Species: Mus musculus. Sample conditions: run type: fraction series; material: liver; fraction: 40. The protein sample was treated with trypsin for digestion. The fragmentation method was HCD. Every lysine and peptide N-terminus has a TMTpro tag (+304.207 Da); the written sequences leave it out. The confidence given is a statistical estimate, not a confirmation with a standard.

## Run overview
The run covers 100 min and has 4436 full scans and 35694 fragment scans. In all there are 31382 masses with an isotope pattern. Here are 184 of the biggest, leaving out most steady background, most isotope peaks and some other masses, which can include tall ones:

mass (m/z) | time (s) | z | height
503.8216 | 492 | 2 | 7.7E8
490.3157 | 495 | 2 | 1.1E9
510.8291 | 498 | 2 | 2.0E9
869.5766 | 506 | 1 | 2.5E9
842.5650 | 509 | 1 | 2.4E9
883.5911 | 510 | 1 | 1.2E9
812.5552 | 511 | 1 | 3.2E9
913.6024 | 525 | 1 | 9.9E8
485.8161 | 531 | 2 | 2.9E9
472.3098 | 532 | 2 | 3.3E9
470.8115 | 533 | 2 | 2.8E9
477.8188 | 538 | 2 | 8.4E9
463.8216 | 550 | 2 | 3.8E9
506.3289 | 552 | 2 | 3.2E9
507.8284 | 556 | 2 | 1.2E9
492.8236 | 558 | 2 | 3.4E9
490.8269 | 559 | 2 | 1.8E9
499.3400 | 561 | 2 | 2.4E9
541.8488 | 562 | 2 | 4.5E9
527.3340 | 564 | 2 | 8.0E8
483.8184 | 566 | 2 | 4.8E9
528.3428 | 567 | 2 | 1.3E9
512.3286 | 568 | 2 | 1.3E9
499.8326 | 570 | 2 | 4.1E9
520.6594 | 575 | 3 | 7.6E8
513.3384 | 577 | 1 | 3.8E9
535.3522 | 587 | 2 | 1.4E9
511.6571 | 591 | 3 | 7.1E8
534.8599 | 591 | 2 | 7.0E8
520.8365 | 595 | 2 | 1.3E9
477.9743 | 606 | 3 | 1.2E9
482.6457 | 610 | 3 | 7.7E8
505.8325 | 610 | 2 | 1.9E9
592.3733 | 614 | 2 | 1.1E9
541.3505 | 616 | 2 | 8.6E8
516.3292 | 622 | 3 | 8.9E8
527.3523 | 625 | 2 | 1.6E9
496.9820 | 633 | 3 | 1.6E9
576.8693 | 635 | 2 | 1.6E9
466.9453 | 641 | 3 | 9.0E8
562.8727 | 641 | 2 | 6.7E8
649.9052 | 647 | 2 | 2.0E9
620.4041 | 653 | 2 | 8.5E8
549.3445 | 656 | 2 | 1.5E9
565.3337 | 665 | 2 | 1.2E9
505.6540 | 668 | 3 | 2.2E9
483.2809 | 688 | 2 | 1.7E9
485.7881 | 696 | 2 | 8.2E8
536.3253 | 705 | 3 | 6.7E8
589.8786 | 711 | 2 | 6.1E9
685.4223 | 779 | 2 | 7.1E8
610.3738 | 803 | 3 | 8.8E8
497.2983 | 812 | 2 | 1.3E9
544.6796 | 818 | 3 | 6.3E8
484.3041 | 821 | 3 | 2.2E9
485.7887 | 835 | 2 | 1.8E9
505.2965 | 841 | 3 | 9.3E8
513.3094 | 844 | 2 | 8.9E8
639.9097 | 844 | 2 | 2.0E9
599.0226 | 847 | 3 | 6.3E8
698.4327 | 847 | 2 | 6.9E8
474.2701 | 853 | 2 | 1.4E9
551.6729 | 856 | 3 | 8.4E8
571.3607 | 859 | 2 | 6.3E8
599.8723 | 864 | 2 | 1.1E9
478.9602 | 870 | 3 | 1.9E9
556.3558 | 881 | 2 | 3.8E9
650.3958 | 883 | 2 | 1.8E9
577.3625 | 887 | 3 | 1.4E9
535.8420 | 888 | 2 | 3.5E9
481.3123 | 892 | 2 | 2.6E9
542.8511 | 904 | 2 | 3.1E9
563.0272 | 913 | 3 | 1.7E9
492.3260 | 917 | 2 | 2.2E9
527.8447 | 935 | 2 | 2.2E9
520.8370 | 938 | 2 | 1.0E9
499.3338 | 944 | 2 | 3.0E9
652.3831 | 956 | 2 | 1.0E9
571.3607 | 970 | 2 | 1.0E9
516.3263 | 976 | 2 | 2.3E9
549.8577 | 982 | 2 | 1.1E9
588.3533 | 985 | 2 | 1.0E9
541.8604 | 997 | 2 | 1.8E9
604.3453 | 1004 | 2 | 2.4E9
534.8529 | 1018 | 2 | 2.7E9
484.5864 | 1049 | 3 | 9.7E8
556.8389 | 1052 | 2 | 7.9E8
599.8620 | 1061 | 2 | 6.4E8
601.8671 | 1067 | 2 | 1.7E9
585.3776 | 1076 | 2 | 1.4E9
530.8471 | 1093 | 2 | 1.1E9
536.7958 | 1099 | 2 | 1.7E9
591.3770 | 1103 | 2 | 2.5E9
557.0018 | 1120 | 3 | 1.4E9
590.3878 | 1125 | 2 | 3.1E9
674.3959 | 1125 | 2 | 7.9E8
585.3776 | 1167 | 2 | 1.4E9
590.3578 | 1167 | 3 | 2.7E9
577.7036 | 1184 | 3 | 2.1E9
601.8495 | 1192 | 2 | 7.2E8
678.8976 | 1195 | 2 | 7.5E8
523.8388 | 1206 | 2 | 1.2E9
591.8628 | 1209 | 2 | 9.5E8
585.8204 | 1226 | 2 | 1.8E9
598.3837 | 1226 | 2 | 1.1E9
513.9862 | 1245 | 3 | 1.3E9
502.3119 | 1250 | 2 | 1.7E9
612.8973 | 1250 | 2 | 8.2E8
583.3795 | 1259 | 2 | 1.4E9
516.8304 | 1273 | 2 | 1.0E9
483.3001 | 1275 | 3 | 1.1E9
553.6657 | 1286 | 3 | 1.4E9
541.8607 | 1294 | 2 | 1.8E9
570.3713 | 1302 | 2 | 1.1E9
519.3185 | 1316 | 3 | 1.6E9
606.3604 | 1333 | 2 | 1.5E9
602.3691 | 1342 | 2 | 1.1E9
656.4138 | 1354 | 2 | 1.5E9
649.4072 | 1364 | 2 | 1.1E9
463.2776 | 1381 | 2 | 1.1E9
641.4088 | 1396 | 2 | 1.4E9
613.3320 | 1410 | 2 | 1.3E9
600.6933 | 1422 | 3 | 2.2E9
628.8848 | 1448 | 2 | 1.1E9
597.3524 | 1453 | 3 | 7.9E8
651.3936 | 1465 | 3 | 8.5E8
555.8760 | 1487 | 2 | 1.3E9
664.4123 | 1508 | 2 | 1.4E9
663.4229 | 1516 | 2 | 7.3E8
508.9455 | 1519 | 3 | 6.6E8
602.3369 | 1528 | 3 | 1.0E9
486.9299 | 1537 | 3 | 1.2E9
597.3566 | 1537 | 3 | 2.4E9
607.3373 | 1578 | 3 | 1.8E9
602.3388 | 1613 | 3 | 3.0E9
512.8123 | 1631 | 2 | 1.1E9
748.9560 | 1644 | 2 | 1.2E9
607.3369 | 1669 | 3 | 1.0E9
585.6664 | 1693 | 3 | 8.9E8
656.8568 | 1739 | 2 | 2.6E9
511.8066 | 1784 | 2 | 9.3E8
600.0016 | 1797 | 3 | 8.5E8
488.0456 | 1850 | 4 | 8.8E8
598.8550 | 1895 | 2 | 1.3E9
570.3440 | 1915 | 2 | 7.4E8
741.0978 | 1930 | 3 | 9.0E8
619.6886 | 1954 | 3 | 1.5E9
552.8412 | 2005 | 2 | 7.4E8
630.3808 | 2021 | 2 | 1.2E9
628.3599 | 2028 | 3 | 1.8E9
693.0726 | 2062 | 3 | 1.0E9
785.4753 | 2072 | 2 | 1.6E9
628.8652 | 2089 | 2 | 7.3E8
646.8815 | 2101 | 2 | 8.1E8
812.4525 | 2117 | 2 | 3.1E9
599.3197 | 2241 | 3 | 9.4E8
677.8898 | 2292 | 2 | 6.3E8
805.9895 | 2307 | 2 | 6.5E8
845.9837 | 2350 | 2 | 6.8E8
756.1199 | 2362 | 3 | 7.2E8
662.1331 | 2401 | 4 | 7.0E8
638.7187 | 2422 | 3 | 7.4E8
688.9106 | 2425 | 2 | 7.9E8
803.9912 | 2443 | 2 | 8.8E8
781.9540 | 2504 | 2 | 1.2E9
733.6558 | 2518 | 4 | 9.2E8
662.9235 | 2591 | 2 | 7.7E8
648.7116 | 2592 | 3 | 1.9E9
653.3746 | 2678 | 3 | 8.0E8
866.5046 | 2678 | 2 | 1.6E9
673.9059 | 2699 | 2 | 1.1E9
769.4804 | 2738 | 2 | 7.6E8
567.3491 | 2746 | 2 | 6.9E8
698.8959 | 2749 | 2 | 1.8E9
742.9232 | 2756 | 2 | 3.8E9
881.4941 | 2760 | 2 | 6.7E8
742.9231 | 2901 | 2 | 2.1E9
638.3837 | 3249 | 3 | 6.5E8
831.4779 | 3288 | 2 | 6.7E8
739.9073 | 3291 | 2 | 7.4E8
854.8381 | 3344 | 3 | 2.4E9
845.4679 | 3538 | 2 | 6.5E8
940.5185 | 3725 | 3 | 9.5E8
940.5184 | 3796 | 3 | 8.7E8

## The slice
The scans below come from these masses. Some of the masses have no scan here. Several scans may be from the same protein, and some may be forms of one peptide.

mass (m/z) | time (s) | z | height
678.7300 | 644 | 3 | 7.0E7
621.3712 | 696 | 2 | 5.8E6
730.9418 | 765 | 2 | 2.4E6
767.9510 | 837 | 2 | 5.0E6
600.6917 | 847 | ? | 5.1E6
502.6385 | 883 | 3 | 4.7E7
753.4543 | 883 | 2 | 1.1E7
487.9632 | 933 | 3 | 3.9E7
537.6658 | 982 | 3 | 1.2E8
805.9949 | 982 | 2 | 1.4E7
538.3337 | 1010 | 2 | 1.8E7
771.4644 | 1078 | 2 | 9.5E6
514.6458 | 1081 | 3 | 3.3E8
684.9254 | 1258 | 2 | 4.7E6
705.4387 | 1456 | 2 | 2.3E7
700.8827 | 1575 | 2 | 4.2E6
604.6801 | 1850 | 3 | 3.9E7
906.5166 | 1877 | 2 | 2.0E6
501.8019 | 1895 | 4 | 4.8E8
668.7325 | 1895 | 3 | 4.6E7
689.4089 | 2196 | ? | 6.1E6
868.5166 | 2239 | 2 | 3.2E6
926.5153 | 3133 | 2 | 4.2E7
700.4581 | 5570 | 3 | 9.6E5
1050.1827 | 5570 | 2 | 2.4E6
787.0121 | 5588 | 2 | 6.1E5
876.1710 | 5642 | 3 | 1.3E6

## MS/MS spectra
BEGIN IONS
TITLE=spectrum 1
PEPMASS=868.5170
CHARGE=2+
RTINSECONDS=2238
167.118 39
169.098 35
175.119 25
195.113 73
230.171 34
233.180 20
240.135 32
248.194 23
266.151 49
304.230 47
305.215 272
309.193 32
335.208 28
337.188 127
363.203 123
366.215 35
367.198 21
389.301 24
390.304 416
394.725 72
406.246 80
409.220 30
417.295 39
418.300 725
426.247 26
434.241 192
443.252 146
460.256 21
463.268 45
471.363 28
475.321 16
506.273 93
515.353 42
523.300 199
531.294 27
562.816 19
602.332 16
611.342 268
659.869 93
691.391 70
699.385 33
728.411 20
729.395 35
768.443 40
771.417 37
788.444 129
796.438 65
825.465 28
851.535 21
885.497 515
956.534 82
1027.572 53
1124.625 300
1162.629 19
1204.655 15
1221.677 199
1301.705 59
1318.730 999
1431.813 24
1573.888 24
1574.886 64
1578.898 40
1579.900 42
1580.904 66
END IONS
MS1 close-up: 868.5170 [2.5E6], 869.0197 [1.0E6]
Matches:
* LPPPAAPPPAPPPGR (0.99)
From: FMR1 autosomal homolog 2 (Fxr2, A0A991EKZ2)
Peak labels:
- int. PP-CO, 167.118
- int. PA, 169.098
- y1, 175.119
- int. PP, 195.113
- int. PAA, 240.135
- int. PPA, 266.151
- whole tag, 305.215
- int. PPAA, 337.188
- int. PPPA, 363.203
- a1, 390.304
- y8++, 394.725
- y4-NH3, 409.220
- b1, 418.300
- y4, 426.247
- int. PPPAA, 434.241
- y9++, 443.252
- int. PPPAP, 460.256
- y5-NH3, 506.273
- b2, 515.353
- y5, 523.300
- int. PPPAAP, 531.294
- y12++, 562.816
- y13++, 611.342
- y14++, 659.869
- y7, 691.391
- y8-NH3, 771.417
- y8, 788.444
- b6, 851.535
- y9, 885.497
- y10, 956.534
- y11, 1027.572
- y12, 1124.625
- y13-NH3, 1204.655
- y13, 1221.677
- y14-NH3, 1301.705
- y14, 1318.730

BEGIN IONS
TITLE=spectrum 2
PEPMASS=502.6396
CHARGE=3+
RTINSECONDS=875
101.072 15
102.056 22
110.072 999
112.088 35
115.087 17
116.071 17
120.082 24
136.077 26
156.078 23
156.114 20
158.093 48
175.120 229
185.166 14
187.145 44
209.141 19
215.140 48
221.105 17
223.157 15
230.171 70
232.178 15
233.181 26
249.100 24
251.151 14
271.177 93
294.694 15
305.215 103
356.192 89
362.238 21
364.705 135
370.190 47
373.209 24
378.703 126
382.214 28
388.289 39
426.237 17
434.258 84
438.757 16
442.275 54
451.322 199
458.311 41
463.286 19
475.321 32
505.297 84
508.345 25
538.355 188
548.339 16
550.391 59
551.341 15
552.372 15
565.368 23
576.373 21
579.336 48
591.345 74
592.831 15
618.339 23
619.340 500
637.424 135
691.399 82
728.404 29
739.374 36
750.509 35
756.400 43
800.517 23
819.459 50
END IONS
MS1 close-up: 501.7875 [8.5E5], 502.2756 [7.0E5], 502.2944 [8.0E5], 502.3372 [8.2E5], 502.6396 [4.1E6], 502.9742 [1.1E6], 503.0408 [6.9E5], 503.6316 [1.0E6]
Matches:
* EANHLVSK (0.99)
From: Cytochrome P450 1A2 (Cyp1a2, P00186)
Peak labels:
- immonium E, 102.056
- immonium H, 110.072
- int. HL-CO, 223.157
- int. HL, 251.151
- whole tag, 305.215
- b4-NH3++, 370.190
- b4++, 378.703
- b5-H2O++, 426.237
- b1, 434.258
- y1, 451.322
- b2, 505.297
- y2, 538.355
- a3, 591.345
- b3, 619.340
- y3, 637.424
- a4, 728.404
- b4-NH3, 739.374
- y4, 750.509
- b4, 756.400

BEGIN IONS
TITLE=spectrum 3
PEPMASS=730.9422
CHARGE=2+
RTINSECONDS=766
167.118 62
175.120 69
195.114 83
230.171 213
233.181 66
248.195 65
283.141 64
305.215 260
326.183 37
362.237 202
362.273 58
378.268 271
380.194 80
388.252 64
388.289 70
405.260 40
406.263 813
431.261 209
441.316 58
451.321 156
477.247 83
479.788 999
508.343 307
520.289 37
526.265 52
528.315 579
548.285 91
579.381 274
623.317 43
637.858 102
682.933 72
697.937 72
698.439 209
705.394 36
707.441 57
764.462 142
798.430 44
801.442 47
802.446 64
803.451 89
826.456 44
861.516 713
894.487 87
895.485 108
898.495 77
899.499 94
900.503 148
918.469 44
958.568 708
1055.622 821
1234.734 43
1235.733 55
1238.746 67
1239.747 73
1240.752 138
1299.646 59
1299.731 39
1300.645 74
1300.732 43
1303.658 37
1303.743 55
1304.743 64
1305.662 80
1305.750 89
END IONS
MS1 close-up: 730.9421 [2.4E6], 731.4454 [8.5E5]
Matches:
* TPPPGQAGK (0.99)
From: Acyl-CoA synthetase short-chain family member 3, mitochondrial (Acss3, Q14DH7)
Peak labels:
- int. PP-CO, 167.118
- int. PP, 195.114
- int. PGQ, 283.141
- whole tag, 305.215
- a1, 378.268
- int. PPGQ, 380.194
- b1, 406.263
- y6++, 431.261
- y1, 451.321
- int. PPPGQ, 477.247
- y7++, 479.788
- y2, 508.343
- y8++, 528.315
- int. PPPGQA, 548.285
- y3, 579.381
- y4, 707.441
- y5, 764.462
- y6, 861.516
- y7, 958.568
- y8, 1055.622

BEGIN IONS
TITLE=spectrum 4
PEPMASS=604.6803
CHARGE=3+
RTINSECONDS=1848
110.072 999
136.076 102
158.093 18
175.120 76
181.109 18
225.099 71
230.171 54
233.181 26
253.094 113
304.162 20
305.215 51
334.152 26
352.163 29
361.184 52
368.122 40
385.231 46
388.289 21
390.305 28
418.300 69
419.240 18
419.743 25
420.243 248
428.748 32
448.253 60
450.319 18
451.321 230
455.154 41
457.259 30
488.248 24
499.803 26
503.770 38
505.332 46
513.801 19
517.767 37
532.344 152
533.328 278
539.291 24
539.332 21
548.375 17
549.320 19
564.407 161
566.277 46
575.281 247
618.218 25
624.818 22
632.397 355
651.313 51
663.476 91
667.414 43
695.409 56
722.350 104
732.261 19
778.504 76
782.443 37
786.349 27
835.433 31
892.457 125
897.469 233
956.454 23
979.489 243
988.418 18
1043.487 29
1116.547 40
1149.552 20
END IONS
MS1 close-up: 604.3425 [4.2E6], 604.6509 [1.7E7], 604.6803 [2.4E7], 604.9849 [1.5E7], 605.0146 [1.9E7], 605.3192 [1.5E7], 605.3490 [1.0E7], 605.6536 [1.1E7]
Matches:
* LNYSDHDVIK (0.99)
From: AP-2 complex subunit mu (Ap2m1, P84091)
Peak labels:
- immonium H, 110.072
- immonium Y, 136.076
- int. DH-CO, 225.099
- int. DH, 253.094
- whole tag, 305.215
- int. HDV, 352.163
- int. DHD, 368.122
- a1, 390.305
- b1, 418.300
- y1, 451.321
- int. SDHD, 455.154
- b6++, 517.767
- b2, 532.344
- y2, 564.407
- b7-H2O++, 566.277
- b7++, 575.281
- b8++, 624.818
- y3, 663.476
- a3, 667.414
- b3, 695.409
- y4, 778.504
- b4, 782.443
- b5, 897.469
- b7, 1149.552
Likely interfering peptide: DIVHSGLAYTM[Oxidation]ER [z=3] - y1 175.120, y2 304.162, b2 533.328, b3 632.397, y6 786.349, y8 956.454, y9 1043.487

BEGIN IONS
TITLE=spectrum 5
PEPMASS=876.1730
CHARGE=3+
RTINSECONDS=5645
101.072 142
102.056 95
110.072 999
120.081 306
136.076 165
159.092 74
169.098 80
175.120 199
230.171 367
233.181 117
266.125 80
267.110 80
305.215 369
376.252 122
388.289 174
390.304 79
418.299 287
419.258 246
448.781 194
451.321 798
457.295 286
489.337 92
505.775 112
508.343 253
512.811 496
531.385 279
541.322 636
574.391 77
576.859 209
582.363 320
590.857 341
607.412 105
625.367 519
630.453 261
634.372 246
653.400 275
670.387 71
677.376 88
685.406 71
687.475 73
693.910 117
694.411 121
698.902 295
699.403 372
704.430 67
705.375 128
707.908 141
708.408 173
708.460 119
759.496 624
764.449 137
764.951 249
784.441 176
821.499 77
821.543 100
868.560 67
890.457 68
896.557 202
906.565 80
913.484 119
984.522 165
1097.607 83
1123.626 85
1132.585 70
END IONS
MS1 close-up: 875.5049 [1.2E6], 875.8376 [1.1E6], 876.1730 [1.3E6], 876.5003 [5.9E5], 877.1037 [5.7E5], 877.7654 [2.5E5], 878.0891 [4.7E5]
Matches:
* NPPGPWGLPFIGHMLTVGK (0.90)
From: Cytochrome P450 1A2 (Cyp1a2, P00186)
Peak labels:
- immonium H, 110.072
- immonium F, 120.081
- immonium W, 159.092
- whole tag, 305.215
- b1, 419.258
- y1, 451.321
- y2, 508.343
- y3, 607.412
- b4, 670.387
- y4, 708.460
- y5, 821.543
- b8, 1123.626

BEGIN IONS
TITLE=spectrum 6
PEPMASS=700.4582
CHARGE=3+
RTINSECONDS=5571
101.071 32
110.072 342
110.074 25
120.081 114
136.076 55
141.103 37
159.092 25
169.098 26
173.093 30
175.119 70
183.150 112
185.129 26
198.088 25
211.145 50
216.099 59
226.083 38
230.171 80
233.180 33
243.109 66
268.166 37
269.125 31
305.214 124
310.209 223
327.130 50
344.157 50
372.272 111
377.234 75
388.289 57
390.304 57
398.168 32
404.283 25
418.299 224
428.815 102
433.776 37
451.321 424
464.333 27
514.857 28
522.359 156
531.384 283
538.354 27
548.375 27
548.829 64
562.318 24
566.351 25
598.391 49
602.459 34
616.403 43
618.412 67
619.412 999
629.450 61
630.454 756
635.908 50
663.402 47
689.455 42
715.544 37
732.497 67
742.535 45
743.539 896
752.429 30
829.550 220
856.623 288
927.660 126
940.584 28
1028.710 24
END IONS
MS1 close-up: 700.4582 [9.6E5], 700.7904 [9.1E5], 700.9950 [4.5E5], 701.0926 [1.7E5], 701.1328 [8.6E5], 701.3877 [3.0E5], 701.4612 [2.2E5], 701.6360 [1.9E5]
Matches:
* LLVILATNQPLPAK (0.99)
From: Nucleotide exchange factor SIL1 (Sil1, Q9EPK6)
Peak labels:
- immonium Q, 101.071
- int. PA-CO, 141.103
- int. PA, 169.098
- int. AT, 173.093
- int. PL-CO, 183.150
- int. LA, 185.129
- int. TN-H2O, 198.088
- int. PL, 211.145
- int. TN, 216.099
- int. NQ, 243.109
- whole tag, 305.214
- y3++, 310.209
- int. TNQ, 344.157
- a1, 390.304
- b1, 418.299
- y1, 451.321
- y2, 522.359
- b2, 531.384
- a3, 602.459
- y3, 619.412
- b3, 630.454
- a4, 715.544
- y4, 732.497
- b4, 743.539
- y5, 829.550
- b5, 856.623
- b6, 927.660
- y6-NH3, 940.584
- b7, 1028.710

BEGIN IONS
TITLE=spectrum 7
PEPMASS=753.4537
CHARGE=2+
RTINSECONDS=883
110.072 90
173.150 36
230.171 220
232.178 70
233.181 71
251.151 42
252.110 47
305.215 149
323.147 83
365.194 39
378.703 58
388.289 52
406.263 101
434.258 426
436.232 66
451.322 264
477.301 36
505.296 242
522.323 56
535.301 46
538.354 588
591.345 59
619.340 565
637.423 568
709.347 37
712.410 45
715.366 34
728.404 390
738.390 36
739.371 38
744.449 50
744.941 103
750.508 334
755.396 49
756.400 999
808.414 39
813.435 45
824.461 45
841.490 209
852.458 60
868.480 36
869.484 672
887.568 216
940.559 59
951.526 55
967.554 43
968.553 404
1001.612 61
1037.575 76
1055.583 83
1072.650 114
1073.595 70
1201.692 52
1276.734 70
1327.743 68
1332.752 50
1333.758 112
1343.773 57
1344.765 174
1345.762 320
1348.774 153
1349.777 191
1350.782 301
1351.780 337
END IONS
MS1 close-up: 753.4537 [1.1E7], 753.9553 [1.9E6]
Same neutral mass as scan 2, at another charge and at about the same time. Recurring here: that scan's b2, b3, b4, b4++, y1, y2, y3 and y4.
Matches:
* EANHLVSK (0.99)
From: Cytochrome P450 1A2 (Cyp1a2, P00186)
Peak labels:
- immonium H, 110.072
- int. HL, 251.151
- int. NH, 252.110
- whole tag, 305.215
- int. ANH, 323.147
- int. NHL, 365.194
- b4++, 378.703
- a1, 406.263
- b1, 434.258
- int. ANHL, 436.232
- y1, 451.322
- a2, 477.301
- b2, 505.296
- y2, 538.354
- a3, 591.345
- b3, 619.340
- y3, 637.423
- a4, 728.404
- b4-H2O, 738.390
- b4-NH3, 739.371
- precursor-H2O++, 744.449
- precursor-NH3++, 744.941
- y4, 750.508
- b4, 756.400
- a5, 841.490
- b5-NH3, 852.458
- b5, 869.484
- y5, 887.568
- a6, 940.559
- b6-NH3, 951.526
- b6, 968.553
- y6, 1001.612
- b7-H2O, 1037.575
- b7, 1055.583
- y7, 1072.650

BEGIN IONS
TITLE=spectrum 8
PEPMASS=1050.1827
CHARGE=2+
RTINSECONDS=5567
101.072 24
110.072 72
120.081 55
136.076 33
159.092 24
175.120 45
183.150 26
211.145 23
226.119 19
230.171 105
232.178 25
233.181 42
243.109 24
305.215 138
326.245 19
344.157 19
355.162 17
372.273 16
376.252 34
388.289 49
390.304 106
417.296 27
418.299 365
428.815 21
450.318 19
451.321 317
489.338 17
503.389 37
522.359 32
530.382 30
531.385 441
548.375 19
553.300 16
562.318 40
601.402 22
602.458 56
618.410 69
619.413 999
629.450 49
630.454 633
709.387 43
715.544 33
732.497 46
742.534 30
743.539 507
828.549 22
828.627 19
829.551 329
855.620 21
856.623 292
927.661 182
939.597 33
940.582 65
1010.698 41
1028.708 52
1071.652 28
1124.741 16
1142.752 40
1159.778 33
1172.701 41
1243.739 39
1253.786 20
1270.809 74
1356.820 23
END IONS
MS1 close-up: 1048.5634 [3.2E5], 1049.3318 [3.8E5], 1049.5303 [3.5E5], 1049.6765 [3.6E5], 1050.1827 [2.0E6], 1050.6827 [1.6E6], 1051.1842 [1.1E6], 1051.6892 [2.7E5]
Same neutral mass as scan 6, at another charge and at about the same time. Shared peaks include scan 6's b5, b6, b7, y1, y2, y3, y4 and y5.
Matches:
* LLVILATNQPLPAK (0.99)
From: Nucleotide exchange factor SIL1 (Sil1, Q9EPK6)
Peak labels:
- immonium Q, 101.072
- int. PL-CO, 183.150
- int. PL, 211.145
- int. QP, 226.119
- int. NQ, 243.109
- whole tag, 305.215
- int. LVI, 326.245
- int. TNQ, 344.157
- a1, 390.304
- b1, 418.299
- y1, 451.321
- a2, 503.389
- y2, 522.359
- b2, 531.385
- y3-H2O, 601.402
- a3, 602.458
- y3, 619.413
- b3, 630.454
- a4, 715.544
- y4, 732.497
- b4, 743.539
- a5, 828.627
- y5, 829.551
- b5, 856.623
- b6, 927.661
- y6-NH3, 940.582
- b7-H2O, 1010.698
- b7, 1028.708
- y7, 1071.652
- b8-H2O, 1124.741
- b8, 1142.752
- y8, 1172.701
- y9, 1243.739
- b9-NH3, 1253.786
- b9, 1270.809
- y10, 1356.820

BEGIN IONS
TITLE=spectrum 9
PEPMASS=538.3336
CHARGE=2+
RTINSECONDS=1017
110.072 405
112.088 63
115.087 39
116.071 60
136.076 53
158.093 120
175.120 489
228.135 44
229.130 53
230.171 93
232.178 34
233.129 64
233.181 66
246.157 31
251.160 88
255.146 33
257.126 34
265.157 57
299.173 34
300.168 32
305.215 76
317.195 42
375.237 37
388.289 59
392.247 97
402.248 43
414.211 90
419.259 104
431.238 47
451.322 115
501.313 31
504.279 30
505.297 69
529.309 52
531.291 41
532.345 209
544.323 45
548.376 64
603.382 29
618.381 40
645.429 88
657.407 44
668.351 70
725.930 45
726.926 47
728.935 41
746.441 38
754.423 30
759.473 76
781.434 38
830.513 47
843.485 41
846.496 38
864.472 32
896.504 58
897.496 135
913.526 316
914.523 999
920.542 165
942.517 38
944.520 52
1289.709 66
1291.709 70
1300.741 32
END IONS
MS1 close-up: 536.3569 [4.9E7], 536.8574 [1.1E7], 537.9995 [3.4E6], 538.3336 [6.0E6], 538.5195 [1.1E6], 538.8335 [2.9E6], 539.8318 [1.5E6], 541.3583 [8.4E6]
Matches:
* NIINAAR (0.99)
From: Isoform 2 of Synaptopodin (Synpo, Q8CC35-2) (or a close relative)
Peak labels:
- immonium R-NH3, 112.088
- y1-NH3, 158.093
- y1, 175.120
- y2-NH3, 229.130
- y2, 246.157
- int. NAA, 257.126
- int. INA, 299.173
- y3-NH3, 300.168
- whole tag, 305.215
- y3, 317.195
- y4-NH3, 414.211
- b1, 419.259
- y4, 431.238
- b2, 532.345
- y5, 544.323
- b3, 645.429
- y6, 657.407
- b4, 759.473
- b5, 830.513

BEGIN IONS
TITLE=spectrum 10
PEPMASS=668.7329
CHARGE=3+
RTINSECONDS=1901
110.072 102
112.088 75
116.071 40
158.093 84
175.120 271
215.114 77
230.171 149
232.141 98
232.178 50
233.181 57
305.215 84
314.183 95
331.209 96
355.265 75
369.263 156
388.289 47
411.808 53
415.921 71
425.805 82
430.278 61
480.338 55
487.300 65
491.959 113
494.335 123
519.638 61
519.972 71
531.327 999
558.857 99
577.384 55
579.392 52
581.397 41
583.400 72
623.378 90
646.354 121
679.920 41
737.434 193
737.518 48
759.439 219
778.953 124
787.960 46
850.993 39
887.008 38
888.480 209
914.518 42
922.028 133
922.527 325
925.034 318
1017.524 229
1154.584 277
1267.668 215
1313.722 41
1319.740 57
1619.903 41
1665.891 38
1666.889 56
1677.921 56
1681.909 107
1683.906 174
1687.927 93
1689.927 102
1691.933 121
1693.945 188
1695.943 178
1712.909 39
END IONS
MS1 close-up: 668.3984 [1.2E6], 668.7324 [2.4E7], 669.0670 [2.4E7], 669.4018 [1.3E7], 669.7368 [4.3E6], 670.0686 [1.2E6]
Matches:
* KIHEELDTVVGR (0.99)
From: Cytochrome P450 1A2 (Cyp1a2, P00186)
Peak labels:
- immonium H, 110.072
- immonium R-NH3, 112.088
- y1-NH3, 158.093
- y1, 175.120
- y2-NH3, 215.114
- y2, 232.141
- whole tag, 305.215
- y3-NH3, 314.183
- y3, 331.209
- b1++, 369.263
- b2++, 425.805
- y4, 430.278
- b3++, 494.335
- y5, 531.327
- b4++, 558.857
- b5++, 623.378
- y6, 646.354
- b6++, 679.920
- b7++, 737.434
- b1, 737.518
- y7, 759.439
- b8-H2O++, 778.953
- b8++, 787.960
- y8, 888.480
- y9, 1017.524
- y10, 1154.584
- y11, 1267.668

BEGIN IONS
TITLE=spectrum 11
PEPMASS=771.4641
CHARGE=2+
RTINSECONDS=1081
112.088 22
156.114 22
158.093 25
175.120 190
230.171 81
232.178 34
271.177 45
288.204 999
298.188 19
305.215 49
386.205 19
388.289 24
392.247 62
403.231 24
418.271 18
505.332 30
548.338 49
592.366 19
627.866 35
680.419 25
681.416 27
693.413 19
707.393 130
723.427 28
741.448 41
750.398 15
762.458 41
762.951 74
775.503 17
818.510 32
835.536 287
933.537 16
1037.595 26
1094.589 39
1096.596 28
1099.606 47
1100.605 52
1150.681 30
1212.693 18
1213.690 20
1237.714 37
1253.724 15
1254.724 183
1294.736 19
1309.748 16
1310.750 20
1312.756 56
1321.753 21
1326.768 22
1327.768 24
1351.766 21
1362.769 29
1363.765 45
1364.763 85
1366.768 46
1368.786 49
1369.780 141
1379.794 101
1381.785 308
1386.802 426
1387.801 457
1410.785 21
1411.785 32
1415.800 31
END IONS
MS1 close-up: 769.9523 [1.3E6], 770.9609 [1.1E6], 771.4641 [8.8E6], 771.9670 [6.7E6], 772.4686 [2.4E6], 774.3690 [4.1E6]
Matches:
* SLSDKDLR (0.99)
From: Cytochrome P450 4A12A (Cyp4a12a, Q91WL5) (or a close relative)
Peak labels:
- immonium R-NH3, 112.088
- y1-NH3, 158.093
- y1, 175.120
- y2-NH3, 271.177
- y2, 288.204
- whole tag, 305.215
- y3-NH3, 386.205
- b1, 392.247
- y3, 403.231
- y4++, 418.271
- b2, 505.332
- int. DK, 548.338
- b3, 592.366
- b6++, 627.866
- b4, 707.393
- int. SDKD, 750.398
- precursor-H2O++, 762.458
- precursor-NH3++, 762.951
- y4-NH3, 818.510
- y4, 835.536
- y5-NH3, 933.537
- y6, 1037.595
- y7, 1150.681
- b6, 1254.724

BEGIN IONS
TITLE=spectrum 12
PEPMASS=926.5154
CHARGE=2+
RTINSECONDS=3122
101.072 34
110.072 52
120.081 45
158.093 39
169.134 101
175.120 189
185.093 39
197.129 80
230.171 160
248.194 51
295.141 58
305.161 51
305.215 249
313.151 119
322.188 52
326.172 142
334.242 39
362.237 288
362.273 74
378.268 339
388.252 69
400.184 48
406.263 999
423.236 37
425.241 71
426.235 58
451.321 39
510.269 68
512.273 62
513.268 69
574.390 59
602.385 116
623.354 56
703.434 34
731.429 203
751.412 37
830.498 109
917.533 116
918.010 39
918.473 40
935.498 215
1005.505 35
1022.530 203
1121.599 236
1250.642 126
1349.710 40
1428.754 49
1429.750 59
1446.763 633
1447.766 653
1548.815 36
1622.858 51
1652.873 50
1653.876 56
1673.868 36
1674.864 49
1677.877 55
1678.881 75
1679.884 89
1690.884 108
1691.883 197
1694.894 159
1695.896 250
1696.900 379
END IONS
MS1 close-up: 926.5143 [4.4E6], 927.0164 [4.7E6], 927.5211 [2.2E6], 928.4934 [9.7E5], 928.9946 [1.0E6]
Matches:
* TPVEVSPSQLSTFR (0.99)
From: Carbonic anhydrase 5A, mitochondrial (Ca5a, P23589)
Peak labels:
- immonium Q, 101.072
- immonium F, 120.081
- y1-NH3, 158.093
- int. PV-CO, 169.134
- y1, 175.120
- int. SP, 185.093
- int. PV, 197.129
- int. PSQ-H2O, 295.141
- y2-NH3, 305.161
- whole tag, 305.215
- int. PSQ, 313.151
- y2, 322.188
- int. PVE, 326.172
- a1, 378.268
- int. SPSQ, 400.184
- b1, 406.263
- y3, 423.236
- int. PVEV, 425.241
- int. PSQL, 426.235
- y4, 510.269
- int. PVEVS, 512.273
- int. PSQLS, 513.268
- a3, 574.390
- b3, 602.385
- y5, 623.354
- a4, 703.434
- b4, 731.429
- y6, 751.412
- b5, 830.498
- b6, 917.533
- y8-NH3, 918.473
- y8, 935.498
- y9-NH3, 1005.505
- y9, 1022.530
- y10, 1121.599
- y11, 1250.642
- y12, 1349.710
- y13-H2O, 1428.754
- y13-NH3, 1429.750
- y13, 1446.763
- y13 isotope, 1447.766

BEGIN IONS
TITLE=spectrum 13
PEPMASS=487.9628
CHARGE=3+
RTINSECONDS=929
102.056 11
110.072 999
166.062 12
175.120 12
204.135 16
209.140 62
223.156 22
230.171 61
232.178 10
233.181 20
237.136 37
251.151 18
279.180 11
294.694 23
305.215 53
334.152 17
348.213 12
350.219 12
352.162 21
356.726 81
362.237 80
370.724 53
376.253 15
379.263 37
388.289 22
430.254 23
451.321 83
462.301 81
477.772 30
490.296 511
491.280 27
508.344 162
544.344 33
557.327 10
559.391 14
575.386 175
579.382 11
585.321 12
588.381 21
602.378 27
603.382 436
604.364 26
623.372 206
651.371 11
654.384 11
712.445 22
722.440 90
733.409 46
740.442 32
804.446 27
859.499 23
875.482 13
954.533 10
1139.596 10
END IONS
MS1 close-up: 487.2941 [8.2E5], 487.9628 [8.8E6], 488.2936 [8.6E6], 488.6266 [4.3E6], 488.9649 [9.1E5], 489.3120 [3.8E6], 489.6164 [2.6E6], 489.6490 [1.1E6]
Matches:
* GQLHVDGK (0.99)
From: Phosphoribosylformylglycinamidine synthase (Pfas, Q5SUR0)
Peak labels:
- immonium H, 110.072
- int. HV-CO, 209.140
- int. LH-CO, 223.156
- int. HV, 237.136
- int. LH, 251.151
- whole tag, 305.215
- int. LHV, 350.219
- int. HVD, 352.162
- b1, 362.237
- b4++, 370.724
- y5++, 430.254
- y1, 451.321
- a2, 462.301
- b6++, 477.772
- b2, 490.296
- y2, 508.344
- a3, 575.386
- b3, 603.382
- y3, 623.372
- a4, 712.445
- y4, 722.440
- b4, 740.442
- y5, 859.499
- b6, 954.533

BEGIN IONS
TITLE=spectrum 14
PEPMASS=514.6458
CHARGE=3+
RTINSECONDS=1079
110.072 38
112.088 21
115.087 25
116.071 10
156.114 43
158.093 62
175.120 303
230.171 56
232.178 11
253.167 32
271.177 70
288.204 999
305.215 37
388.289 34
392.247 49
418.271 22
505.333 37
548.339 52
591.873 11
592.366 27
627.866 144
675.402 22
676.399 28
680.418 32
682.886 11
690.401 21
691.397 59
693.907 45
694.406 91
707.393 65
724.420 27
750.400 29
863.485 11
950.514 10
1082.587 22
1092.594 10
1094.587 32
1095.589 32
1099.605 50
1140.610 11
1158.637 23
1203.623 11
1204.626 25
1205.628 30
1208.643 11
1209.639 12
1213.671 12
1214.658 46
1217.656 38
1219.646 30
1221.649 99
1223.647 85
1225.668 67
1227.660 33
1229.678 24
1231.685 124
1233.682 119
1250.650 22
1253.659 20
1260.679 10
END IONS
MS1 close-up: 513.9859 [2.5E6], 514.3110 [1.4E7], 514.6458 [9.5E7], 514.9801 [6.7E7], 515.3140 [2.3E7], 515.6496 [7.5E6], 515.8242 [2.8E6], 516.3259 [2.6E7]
Same neutral mass as scan 11, at another charge and at about the same time. Recurring here: that scan's b1, b2, b3, b4, b6++, y1, y2 and y4++.
Matches:
* SLSDKDLR (0.99)
From: Cytochrome P450 4A12A (Cyp4a12a, Q91WL5) (or a close relative)
Peak labels:
- immonium R-NH3, 112.088
- y1-NH3, 158.093
- y1, 175.120
- y2-NH3, 271.177
- y2, 288.204
- whole tag, 305.215
- b1, 392.247
- y4++, 418.271
- b2, 505.333
- int. DK, 548.339
- b3, 592.366
- b6++, 627.866
- b7-H2O++, 675.402
- b4, 707.393
- int. SDKD, 750.400

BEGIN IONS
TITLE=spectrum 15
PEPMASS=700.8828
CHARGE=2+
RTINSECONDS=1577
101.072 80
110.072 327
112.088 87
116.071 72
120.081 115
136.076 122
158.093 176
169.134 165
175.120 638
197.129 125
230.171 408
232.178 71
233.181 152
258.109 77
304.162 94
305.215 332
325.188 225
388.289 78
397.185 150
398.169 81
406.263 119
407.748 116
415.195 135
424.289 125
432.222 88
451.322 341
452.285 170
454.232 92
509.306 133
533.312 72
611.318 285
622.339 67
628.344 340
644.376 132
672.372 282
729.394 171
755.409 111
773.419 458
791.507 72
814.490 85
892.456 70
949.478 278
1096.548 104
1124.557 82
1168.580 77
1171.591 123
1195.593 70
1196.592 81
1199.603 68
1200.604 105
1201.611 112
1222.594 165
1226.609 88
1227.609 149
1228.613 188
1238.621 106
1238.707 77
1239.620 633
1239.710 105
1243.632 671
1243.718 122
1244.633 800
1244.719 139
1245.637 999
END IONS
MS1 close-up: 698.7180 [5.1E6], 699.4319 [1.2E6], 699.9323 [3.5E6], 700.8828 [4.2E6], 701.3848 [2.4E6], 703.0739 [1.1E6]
Matches:
* FGYTPVQER (0.99)
From: Vascular non-inflammatory molecule 3 (Vnn3, Q9QZ25)
Peak labels:
- immonium Q, 101.072
- immonium R-NH3, 112.088
- immonium F, 120.081
- immonium Y, 136.076
- y1-NH3, 158.093
- y1, 175.120
- y2, 304.162
- whole tag, 305.215
- int. PVQ, 325.188
- y3-NH3, 415.195
- a1, 424.289
- y3, 432.222
- b1, 452.285
- int. PVQE, 454.232
- b2, 509.306
- y5-NH3, 611.318
- y5, 628.344
- a3, 644.376
- b3, 672.372
- y6, 729.394
- b4-H2O, 755.409
- b4, 773.419
- y7, 892.456
- y8, 949.478

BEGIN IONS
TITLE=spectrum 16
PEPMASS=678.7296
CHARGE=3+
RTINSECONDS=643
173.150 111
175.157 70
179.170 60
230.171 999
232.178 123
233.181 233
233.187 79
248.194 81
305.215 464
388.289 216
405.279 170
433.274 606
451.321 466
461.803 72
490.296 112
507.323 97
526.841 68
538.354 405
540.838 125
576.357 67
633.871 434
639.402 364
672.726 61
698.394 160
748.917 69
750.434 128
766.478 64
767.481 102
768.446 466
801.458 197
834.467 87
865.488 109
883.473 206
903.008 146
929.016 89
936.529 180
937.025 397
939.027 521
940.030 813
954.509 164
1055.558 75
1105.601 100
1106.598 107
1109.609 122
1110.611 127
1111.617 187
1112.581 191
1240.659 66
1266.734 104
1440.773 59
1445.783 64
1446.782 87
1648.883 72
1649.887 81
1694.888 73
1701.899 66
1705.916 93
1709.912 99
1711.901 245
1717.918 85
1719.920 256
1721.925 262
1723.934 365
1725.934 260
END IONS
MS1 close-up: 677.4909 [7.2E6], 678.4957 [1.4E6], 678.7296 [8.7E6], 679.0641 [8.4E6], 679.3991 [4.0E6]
Matches:
* QGKGTADETSK (0.99)
From: AP-2 complex subunit mu (Ap2m1, P84091)
Peak labels:
- whole tag, 305.215
- a1, 405.279
- b1, 433.274
- y1, 451.321
- b3++, 461.803
- b2, 490.296
- y2, 538.354
- b5++, 540.838
- b6++, 576.357
- b7++, 633.871
- y3, 639.402
- precursor-H2O+++, 672.726
- b8++, 698.394
- b9++, 748.917
- y4-H2O, 750.434
- y4, 768.446
- y10++, 801.458
- y5, 883.473
- y6, 954.509
- y7, 1055.558
- y8, 1112.581
- b7, 1266.734

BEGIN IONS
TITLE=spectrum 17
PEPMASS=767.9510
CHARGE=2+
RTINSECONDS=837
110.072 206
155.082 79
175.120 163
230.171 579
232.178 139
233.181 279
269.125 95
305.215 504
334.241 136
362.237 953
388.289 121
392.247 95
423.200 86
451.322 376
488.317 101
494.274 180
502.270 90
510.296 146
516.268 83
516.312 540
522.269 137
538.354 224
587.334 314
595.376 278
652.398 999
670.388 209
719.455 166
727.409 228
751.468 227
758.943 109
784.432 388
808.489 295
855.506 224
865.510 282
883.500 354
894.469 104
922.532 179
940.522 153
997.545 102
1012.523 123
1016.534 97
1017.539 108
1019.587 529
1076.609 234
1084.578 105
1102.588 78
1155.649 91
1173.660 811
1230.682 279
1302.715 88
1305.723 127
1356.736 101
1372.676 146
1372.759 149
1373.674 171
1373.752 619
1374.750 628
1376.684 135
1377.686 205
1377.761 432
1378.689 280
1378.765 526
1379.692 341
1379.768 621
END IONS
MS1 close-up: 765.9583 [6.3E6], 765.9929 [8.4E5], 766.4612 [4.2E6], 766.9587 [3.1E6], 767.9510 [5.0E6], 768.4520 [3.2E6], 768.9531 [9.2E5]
Matches:
* GPGPGGGVGGSK (0.99)
From: Arf-GAP domain and FG repeat-containing protein 2 (Agfg2, Q80WC7)
Peak labels:
- int. PG, 155.082
- int. GPGG, 269.125
- whole tag, 305.215
- a1, 334.241
- b1, 362.237
- int. PGPGGG, 423.200
- y1, 451.322
- a3, 488.317
- y9++, 510.296
- b3, 516.312
- y2, 538.354
- y11++, 587.334
- y3, 595.376
- y4, 652.398
- b5, 670.388
- b6, 727.409
- y5, 751.468
- precursor-H2O++, 758.943
- b7, 784.432
- y6, 808.489
- a8, 855.506
- y7, 865.510
- b8, 883.500
- y8, 922.532
- b9, 940.522
- b10, 997.545
- y9, 1019.587
- y10, 1076.609
- b11, 1084.578
- y11-H2O, 1155.649
- y11, 1173.660

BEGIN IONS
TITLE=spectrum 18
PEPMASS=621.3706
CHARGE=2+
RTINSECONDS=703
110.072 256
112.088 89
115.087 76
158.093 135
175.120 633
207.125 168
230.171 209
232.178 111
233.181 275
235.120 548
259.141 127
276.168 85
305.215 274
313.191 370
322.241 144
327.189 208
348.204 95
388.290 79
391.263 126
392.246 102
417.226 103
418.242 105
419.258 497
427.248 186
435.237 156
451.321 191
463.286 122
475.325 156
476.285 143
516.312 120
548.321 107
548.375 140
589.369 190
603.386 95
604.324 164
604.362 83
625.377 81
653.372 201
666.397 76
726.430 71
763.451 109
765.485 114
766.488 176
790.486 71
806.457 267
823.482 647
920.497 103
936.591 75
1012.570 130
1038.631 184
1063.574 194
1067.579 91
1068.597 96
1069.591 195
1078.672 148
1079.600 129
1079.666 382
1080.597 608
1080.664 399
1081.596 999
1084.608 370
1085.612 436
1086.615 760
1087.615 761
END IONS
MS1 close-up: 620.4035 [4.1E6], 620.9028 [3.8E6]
Matches:
* NPHLSLTR (0.99)
From: Cytochrome P450 1A2 (Cyp1a2, P00186) (or a close relative)
Peak labels:
- immonium H, 110.072
- immonium R-NH3, 112.088
- y1-NH3, 158.093
- y1, 175.120
- y2-NH3, 259.141
- y2, 276.168
- whole tag, 305.215
- int. PHL, 348.204
- a1, 391.263
- b5-H2O++, 418.242
- b1, 419.258
- b5++, 427.248
- int. PHLS, 435.237
- y4, 476.285
- b2, 516.312
- int. PHLSL, 548.321
- y5, 589.369
- a3, 625.377
- b3, 653.372
- y6, 726.430
- y7-NH3, 806.457
- y7, 823.482

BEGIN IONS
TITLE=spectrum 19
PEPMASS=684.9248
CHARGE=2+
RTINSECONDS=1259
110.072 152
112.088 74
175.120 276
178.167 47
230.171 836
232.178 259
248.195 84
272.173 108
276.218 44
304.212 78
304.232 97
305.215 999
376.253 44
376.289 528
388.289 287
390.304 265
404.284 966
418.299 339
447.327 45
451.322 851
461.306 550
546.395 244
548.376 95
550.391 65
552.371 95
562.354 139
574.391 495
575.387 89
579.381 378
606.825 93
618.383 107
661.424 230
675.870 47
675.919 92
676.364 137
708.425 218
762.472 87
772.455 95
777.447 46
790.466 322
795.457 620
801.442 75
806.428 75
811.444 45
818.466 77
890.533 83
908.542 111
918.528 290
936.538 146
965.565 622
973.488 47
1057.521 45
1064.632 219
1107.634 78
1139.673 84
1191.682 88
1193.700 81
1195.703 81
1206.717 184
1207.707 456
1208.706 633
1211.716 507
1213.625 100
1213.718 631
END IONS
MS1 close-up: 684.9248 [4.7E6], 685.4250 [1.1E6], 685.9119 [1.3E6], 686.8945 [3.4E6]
Matches:
* VGISEQK (0.99)
From: E3 SUMO-protein ligase RanBP2 (Ranbp2, Q9ERU9)
Peak labels:
- whole tag, 305.215
- a1, 376.289
- b1, 404.284
- y1, 451.322
- b2, 461.306
- a3, 546.395
- y2-NH3, 562.354
- b3, 574.391
- y2, 579.381
- b4, 661.424
- precursor-H2O++, 675.919
- y3, 708.425
- a5, 762.472
- b5-H2O, 772.455
- y4-H2O, 777.447
- b5, 790.466
- y4, 795.457
- y5-H2O, 890.533
- y5, 908.542
- b6, 918.528
- y6, 965.565

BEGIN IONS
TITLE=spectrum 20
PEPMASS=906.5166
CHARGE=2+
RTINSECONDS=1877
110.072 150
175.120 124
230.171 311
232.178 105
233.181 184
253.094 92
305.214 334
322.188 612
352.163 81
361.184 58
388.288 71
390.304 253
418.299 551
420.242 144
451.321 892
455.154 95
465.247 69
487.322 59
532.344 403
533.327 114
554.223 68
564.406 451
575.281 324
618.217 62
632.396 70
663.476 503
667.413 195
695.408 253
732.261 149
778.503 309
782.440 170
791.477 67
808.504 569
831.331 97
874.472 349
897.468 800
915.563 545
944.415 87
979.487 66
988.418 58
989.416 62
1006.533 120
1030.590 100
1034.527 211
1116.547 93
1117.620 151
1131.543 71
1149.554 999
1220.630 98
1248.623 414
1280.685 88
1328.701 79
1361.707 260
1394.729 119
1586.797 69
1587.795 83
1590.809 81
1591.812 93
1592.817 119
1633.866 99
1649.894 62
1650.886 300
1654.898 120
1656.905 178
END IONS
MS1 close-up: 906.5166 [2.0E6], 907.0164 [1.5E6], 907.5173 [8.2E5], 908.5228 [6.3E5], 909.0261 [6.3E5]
The same neutral mass as scan 4, in a different charge state and at about the same time. Shared peaks include that scan's b4, b5, b7, b7++, y1, y2, y3 and y4.
Matches:
* LNYSDHDVIK (0.99)
From: AP-2 complex subunit mu (Ap2m1, P84091)
Peak labels:
- immonium H, 110.072
- int. DH, 253.094
- whole tag, 305.214
- int. HDV, 352.163
- a1, 390.304
- b1, 418.299
- y1, 451.321
- int. SDHD, 455.154
- int. HDVI, 465.247
- b2, 532.344
- y2, 564.406
- b7++, 575.281
- y3, 663.476
- a3, 667.413
- b3, 695.408
- y4, 778.503
- b4, 782.440
- b5, 897.468
- y5, 915.563
- a6, 1006.533
- y6, 1030.590
- b6, 1034.527
- y7, 1117.620
- b7-H2O, 1131.543
- b7, 1149.554
- a8, 1220.630
- b8, 1248.623
- y8, 1280.685
- b9, 1361.707
- y9, 1394.729

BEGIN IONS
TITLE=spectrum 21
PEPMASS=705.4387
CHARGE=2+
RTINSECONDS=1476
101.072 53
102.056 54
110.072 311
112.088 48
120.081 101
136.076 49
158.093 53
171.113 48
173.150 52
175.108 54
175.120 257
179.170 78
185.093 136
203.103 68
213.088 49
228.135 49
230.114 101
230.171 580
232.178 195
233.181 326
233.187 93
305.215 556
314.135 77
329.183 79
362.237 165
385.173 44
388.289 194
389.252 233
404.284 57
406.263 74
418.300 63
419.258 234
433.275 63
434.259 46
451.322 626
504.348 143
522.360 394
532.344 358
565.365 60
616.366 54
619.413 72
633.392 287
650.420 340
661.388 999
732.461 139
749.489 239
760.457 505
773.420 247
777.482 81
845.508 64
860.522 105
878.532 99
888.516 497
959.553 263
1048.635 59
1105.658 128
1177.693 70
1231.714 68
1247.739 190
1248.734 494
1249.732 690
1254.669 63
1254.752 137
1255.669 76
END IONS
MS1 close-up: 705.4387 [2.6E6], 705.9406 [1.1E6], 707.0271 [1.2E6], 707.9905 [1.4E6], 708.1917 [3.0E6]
Matches:
* GGLEVQAK (0.99)
From: Ribosome biogenesis protein BRX1 homolog (Brix1, Q9DCA5)
Peak labels:
- immonium Q, 101.072
- immonium E, 102.056
- int. GL, 171.113
- int. VQ, 228.135
- whole tag, 305.215
- b1, 362.237
- b2, 419.258
- y1, 451.322
- a3, 504.348
- y2, 522.360
- b3, 532.344
- y3-NH3, 633.392
- y3, 650.420
- b4, 661.388
- y4-NH3, 732.461
- y4, 749.489
- b5, 760.457
- y5-H2O, 860.522
- y5, 878.532
- b6, 888.516
- b7, 959.553
- y7, 1048.635

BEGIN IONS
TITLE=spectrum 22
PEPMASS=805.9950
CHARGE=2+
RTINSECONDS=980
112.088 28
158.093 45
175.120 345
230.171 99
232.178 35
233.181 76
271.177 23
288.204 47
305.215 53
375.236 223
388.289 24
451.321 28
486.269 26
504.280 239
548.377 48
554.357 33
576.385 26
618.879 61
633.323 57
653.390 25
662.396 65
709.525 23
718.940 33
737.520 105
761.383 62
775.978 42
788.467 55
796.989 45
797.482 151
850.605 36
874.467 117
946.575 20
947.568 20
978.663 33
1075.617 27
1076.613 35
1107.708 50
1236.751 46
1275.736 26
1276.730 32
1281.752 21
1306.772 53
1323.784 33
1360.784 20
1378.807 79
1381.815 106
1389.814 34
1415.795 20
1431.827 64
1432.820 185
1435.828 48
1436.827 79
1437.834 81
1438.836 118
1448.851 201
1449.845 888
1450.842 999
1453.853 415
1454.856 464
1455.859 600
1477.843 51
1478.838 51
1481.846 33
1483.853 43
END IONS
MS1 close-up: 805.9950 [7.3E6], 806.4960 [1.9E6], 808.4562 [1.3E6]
Matches:
* KIQEESLR (0.99)
From: Eukaryotic translation initiation factor 3 subunit C (Eif3c, Q8R1B4)
Peak labels:
- immonium R-NH3, 112.088
- y1-NH3, 158.093
- y1, 175.120
- y2-NH3, 271.177
- y2, 288.204
- whole tag, 305.215
- y3, 375.236
- y4-H2O, 486.269
- y4, 504.280
- b4++, 554.357
- b5++, 618.879
- y5, 633.323
- b6-H2O++, 653.390
- b6++, 662.396
- a1, 709.525
- b7++, 718.940
- b1, 737.520
- y6, 761.383
- precursor-H2O++, 796.989
- precursor-NH3++, 797.482
- b2, 850.605
- y7, 874.467
- b3, 978.663
- b4, 1107.708
- b5, 1236.751
- b6, 1323.784

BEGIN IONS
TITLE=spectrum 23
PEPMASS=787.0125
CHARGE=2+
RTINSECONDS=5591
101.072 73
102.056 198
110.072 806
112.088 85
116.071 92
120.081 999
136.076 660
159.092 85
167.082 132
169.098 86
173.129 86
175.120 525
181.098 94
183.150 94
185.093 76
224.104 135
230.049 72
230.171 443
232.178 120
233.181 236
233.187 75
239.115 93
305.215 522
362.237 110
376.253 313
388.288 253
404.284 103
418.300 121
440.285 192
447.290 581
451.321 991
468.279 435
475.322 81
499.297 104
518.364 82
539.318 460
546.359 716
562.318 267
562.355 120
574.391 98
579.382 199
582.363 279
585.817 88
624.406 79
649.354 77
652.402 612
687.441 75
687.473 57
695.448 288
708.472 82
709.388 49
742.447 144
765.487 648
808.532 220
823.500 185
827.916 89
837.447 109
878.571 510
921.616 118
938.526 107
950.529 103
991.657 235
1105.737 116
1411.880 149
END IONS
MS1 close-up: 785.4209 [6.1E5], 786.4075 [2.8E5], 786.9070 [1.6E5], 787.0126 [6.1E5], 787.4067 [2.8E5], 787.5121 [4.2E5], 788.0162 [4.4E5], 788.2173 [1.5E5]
Matches:
* YALLLLMK (0.99)
From: Cytochrome P450 2C38 (Cyp2c38, P56655) (or a close relative)
Peak labels:
- immonium Y, 136.076
- whole tag, 305.215
- a1, 440.285
- y1, 451.321
- b1, 468.279
- b2, 539.318
- y2, 582.363
- a3, 624.406
- b3, 652.402
- y3, 695.448
- b4, 765.487
- y4, 808.532
- b5, 878.571
- y5, 921.616
- b6, 991.657
- y7, 1105.737

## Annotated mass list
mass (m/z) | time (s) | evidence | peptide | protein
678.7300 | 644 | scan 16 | QGKGTADETSK | Ap2m1
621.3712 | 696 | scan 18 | NPHLSLTR | Cyp1a2 (or a close relative)
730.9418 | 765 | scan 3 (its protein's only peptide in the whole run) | TPPPGQAGK | Acss3 (rests on one peptide)
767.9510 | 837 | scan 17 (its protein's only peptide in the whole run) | GPGPGGGVGGSK | Agfg2 (rests on one peptide)
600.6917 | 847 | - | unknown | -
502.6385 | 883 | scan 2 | EANHLVSK | Cyp1a2
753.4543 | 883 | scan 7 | EANHLVSK | Cyp1a2
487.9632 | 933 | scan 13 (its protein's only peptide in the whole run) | GQLHVDGK | Pfas (rests on one peptide)
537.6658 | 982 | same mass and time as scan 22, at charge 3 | KIQEESLR | Eif3c
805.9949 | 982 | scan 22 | KIQEESLR | Eif3c
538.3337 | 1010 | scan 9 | NIINAAR | Synpo (or a close relative)
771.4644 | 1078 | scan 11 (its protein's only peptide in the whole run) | SLSDKDLR | Cyp4a12a (or a close relative) (rests on one peptide)
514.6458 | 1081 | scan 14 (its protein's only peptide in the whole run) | SLSDKDLR | Cyp4a12a (or a close relative) (rests on one peptide)
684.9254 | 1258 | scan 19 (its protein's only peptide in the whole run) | VGISEQK | Ranbp2 (rests on one peptide)
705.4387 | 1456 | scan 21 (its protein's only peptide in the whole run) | GGLEVQAK | Brix1 (rests on one peptide)
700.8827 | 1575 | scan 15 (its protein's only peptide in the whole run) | FGYTPVQER | Vnn3 (rests on one peptide)
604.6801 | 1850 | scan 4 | LNYSDHDVIK | Ap2m1
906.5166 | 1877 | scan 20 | LNYSDHDVIK | Ap2m1
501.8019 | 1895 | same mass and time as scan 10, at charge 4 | KIHEELDTVVGR | Cyp1a2
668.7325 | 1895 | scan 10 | KIHEELDTVVGR | Cyp1a2
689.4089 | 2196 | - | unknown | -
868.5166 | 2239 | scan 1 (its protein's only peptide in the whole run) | LPPPAAPPPAPPPGR | Fxr2 (rests on one peptide)
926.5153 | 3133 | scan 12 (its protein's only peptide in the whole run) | TPVEVSPSQLSTFR | Ca5a (rests on one peptide)
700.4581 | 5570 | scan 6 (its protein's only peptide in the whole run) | LLVILATNQPLPAK | Sil1 (rests on one peptide)
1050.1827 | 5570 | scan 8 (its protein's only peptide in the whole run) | LLVILATNQPLPAK | Sil1 (rests on one peptide)
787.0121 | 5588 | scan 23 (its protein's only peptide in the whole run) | YALLLLMK | Cyp2c38 (or a close relative) (rests on one peptide)
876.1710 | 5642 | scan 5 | NPPGPWGLPFIGHMLTVGK | Cyp1a2

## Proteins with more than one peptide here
- Scans 2, 5, 7, 10 and 18: 4 peptides of Cytochrome P450 1A2 (Cyp1a2, P00186). These scans cover residues 40-66, 167-174 and 340-351 of its 513 residues. 1 of the peptides could also come from a close relative.
- Scans 4, 16 and 20: 2 peptides of AP-2 complex subunit mu (Ap2m1, P84091). These scans cover residues 225-235 and 411-420 of its 435 residues.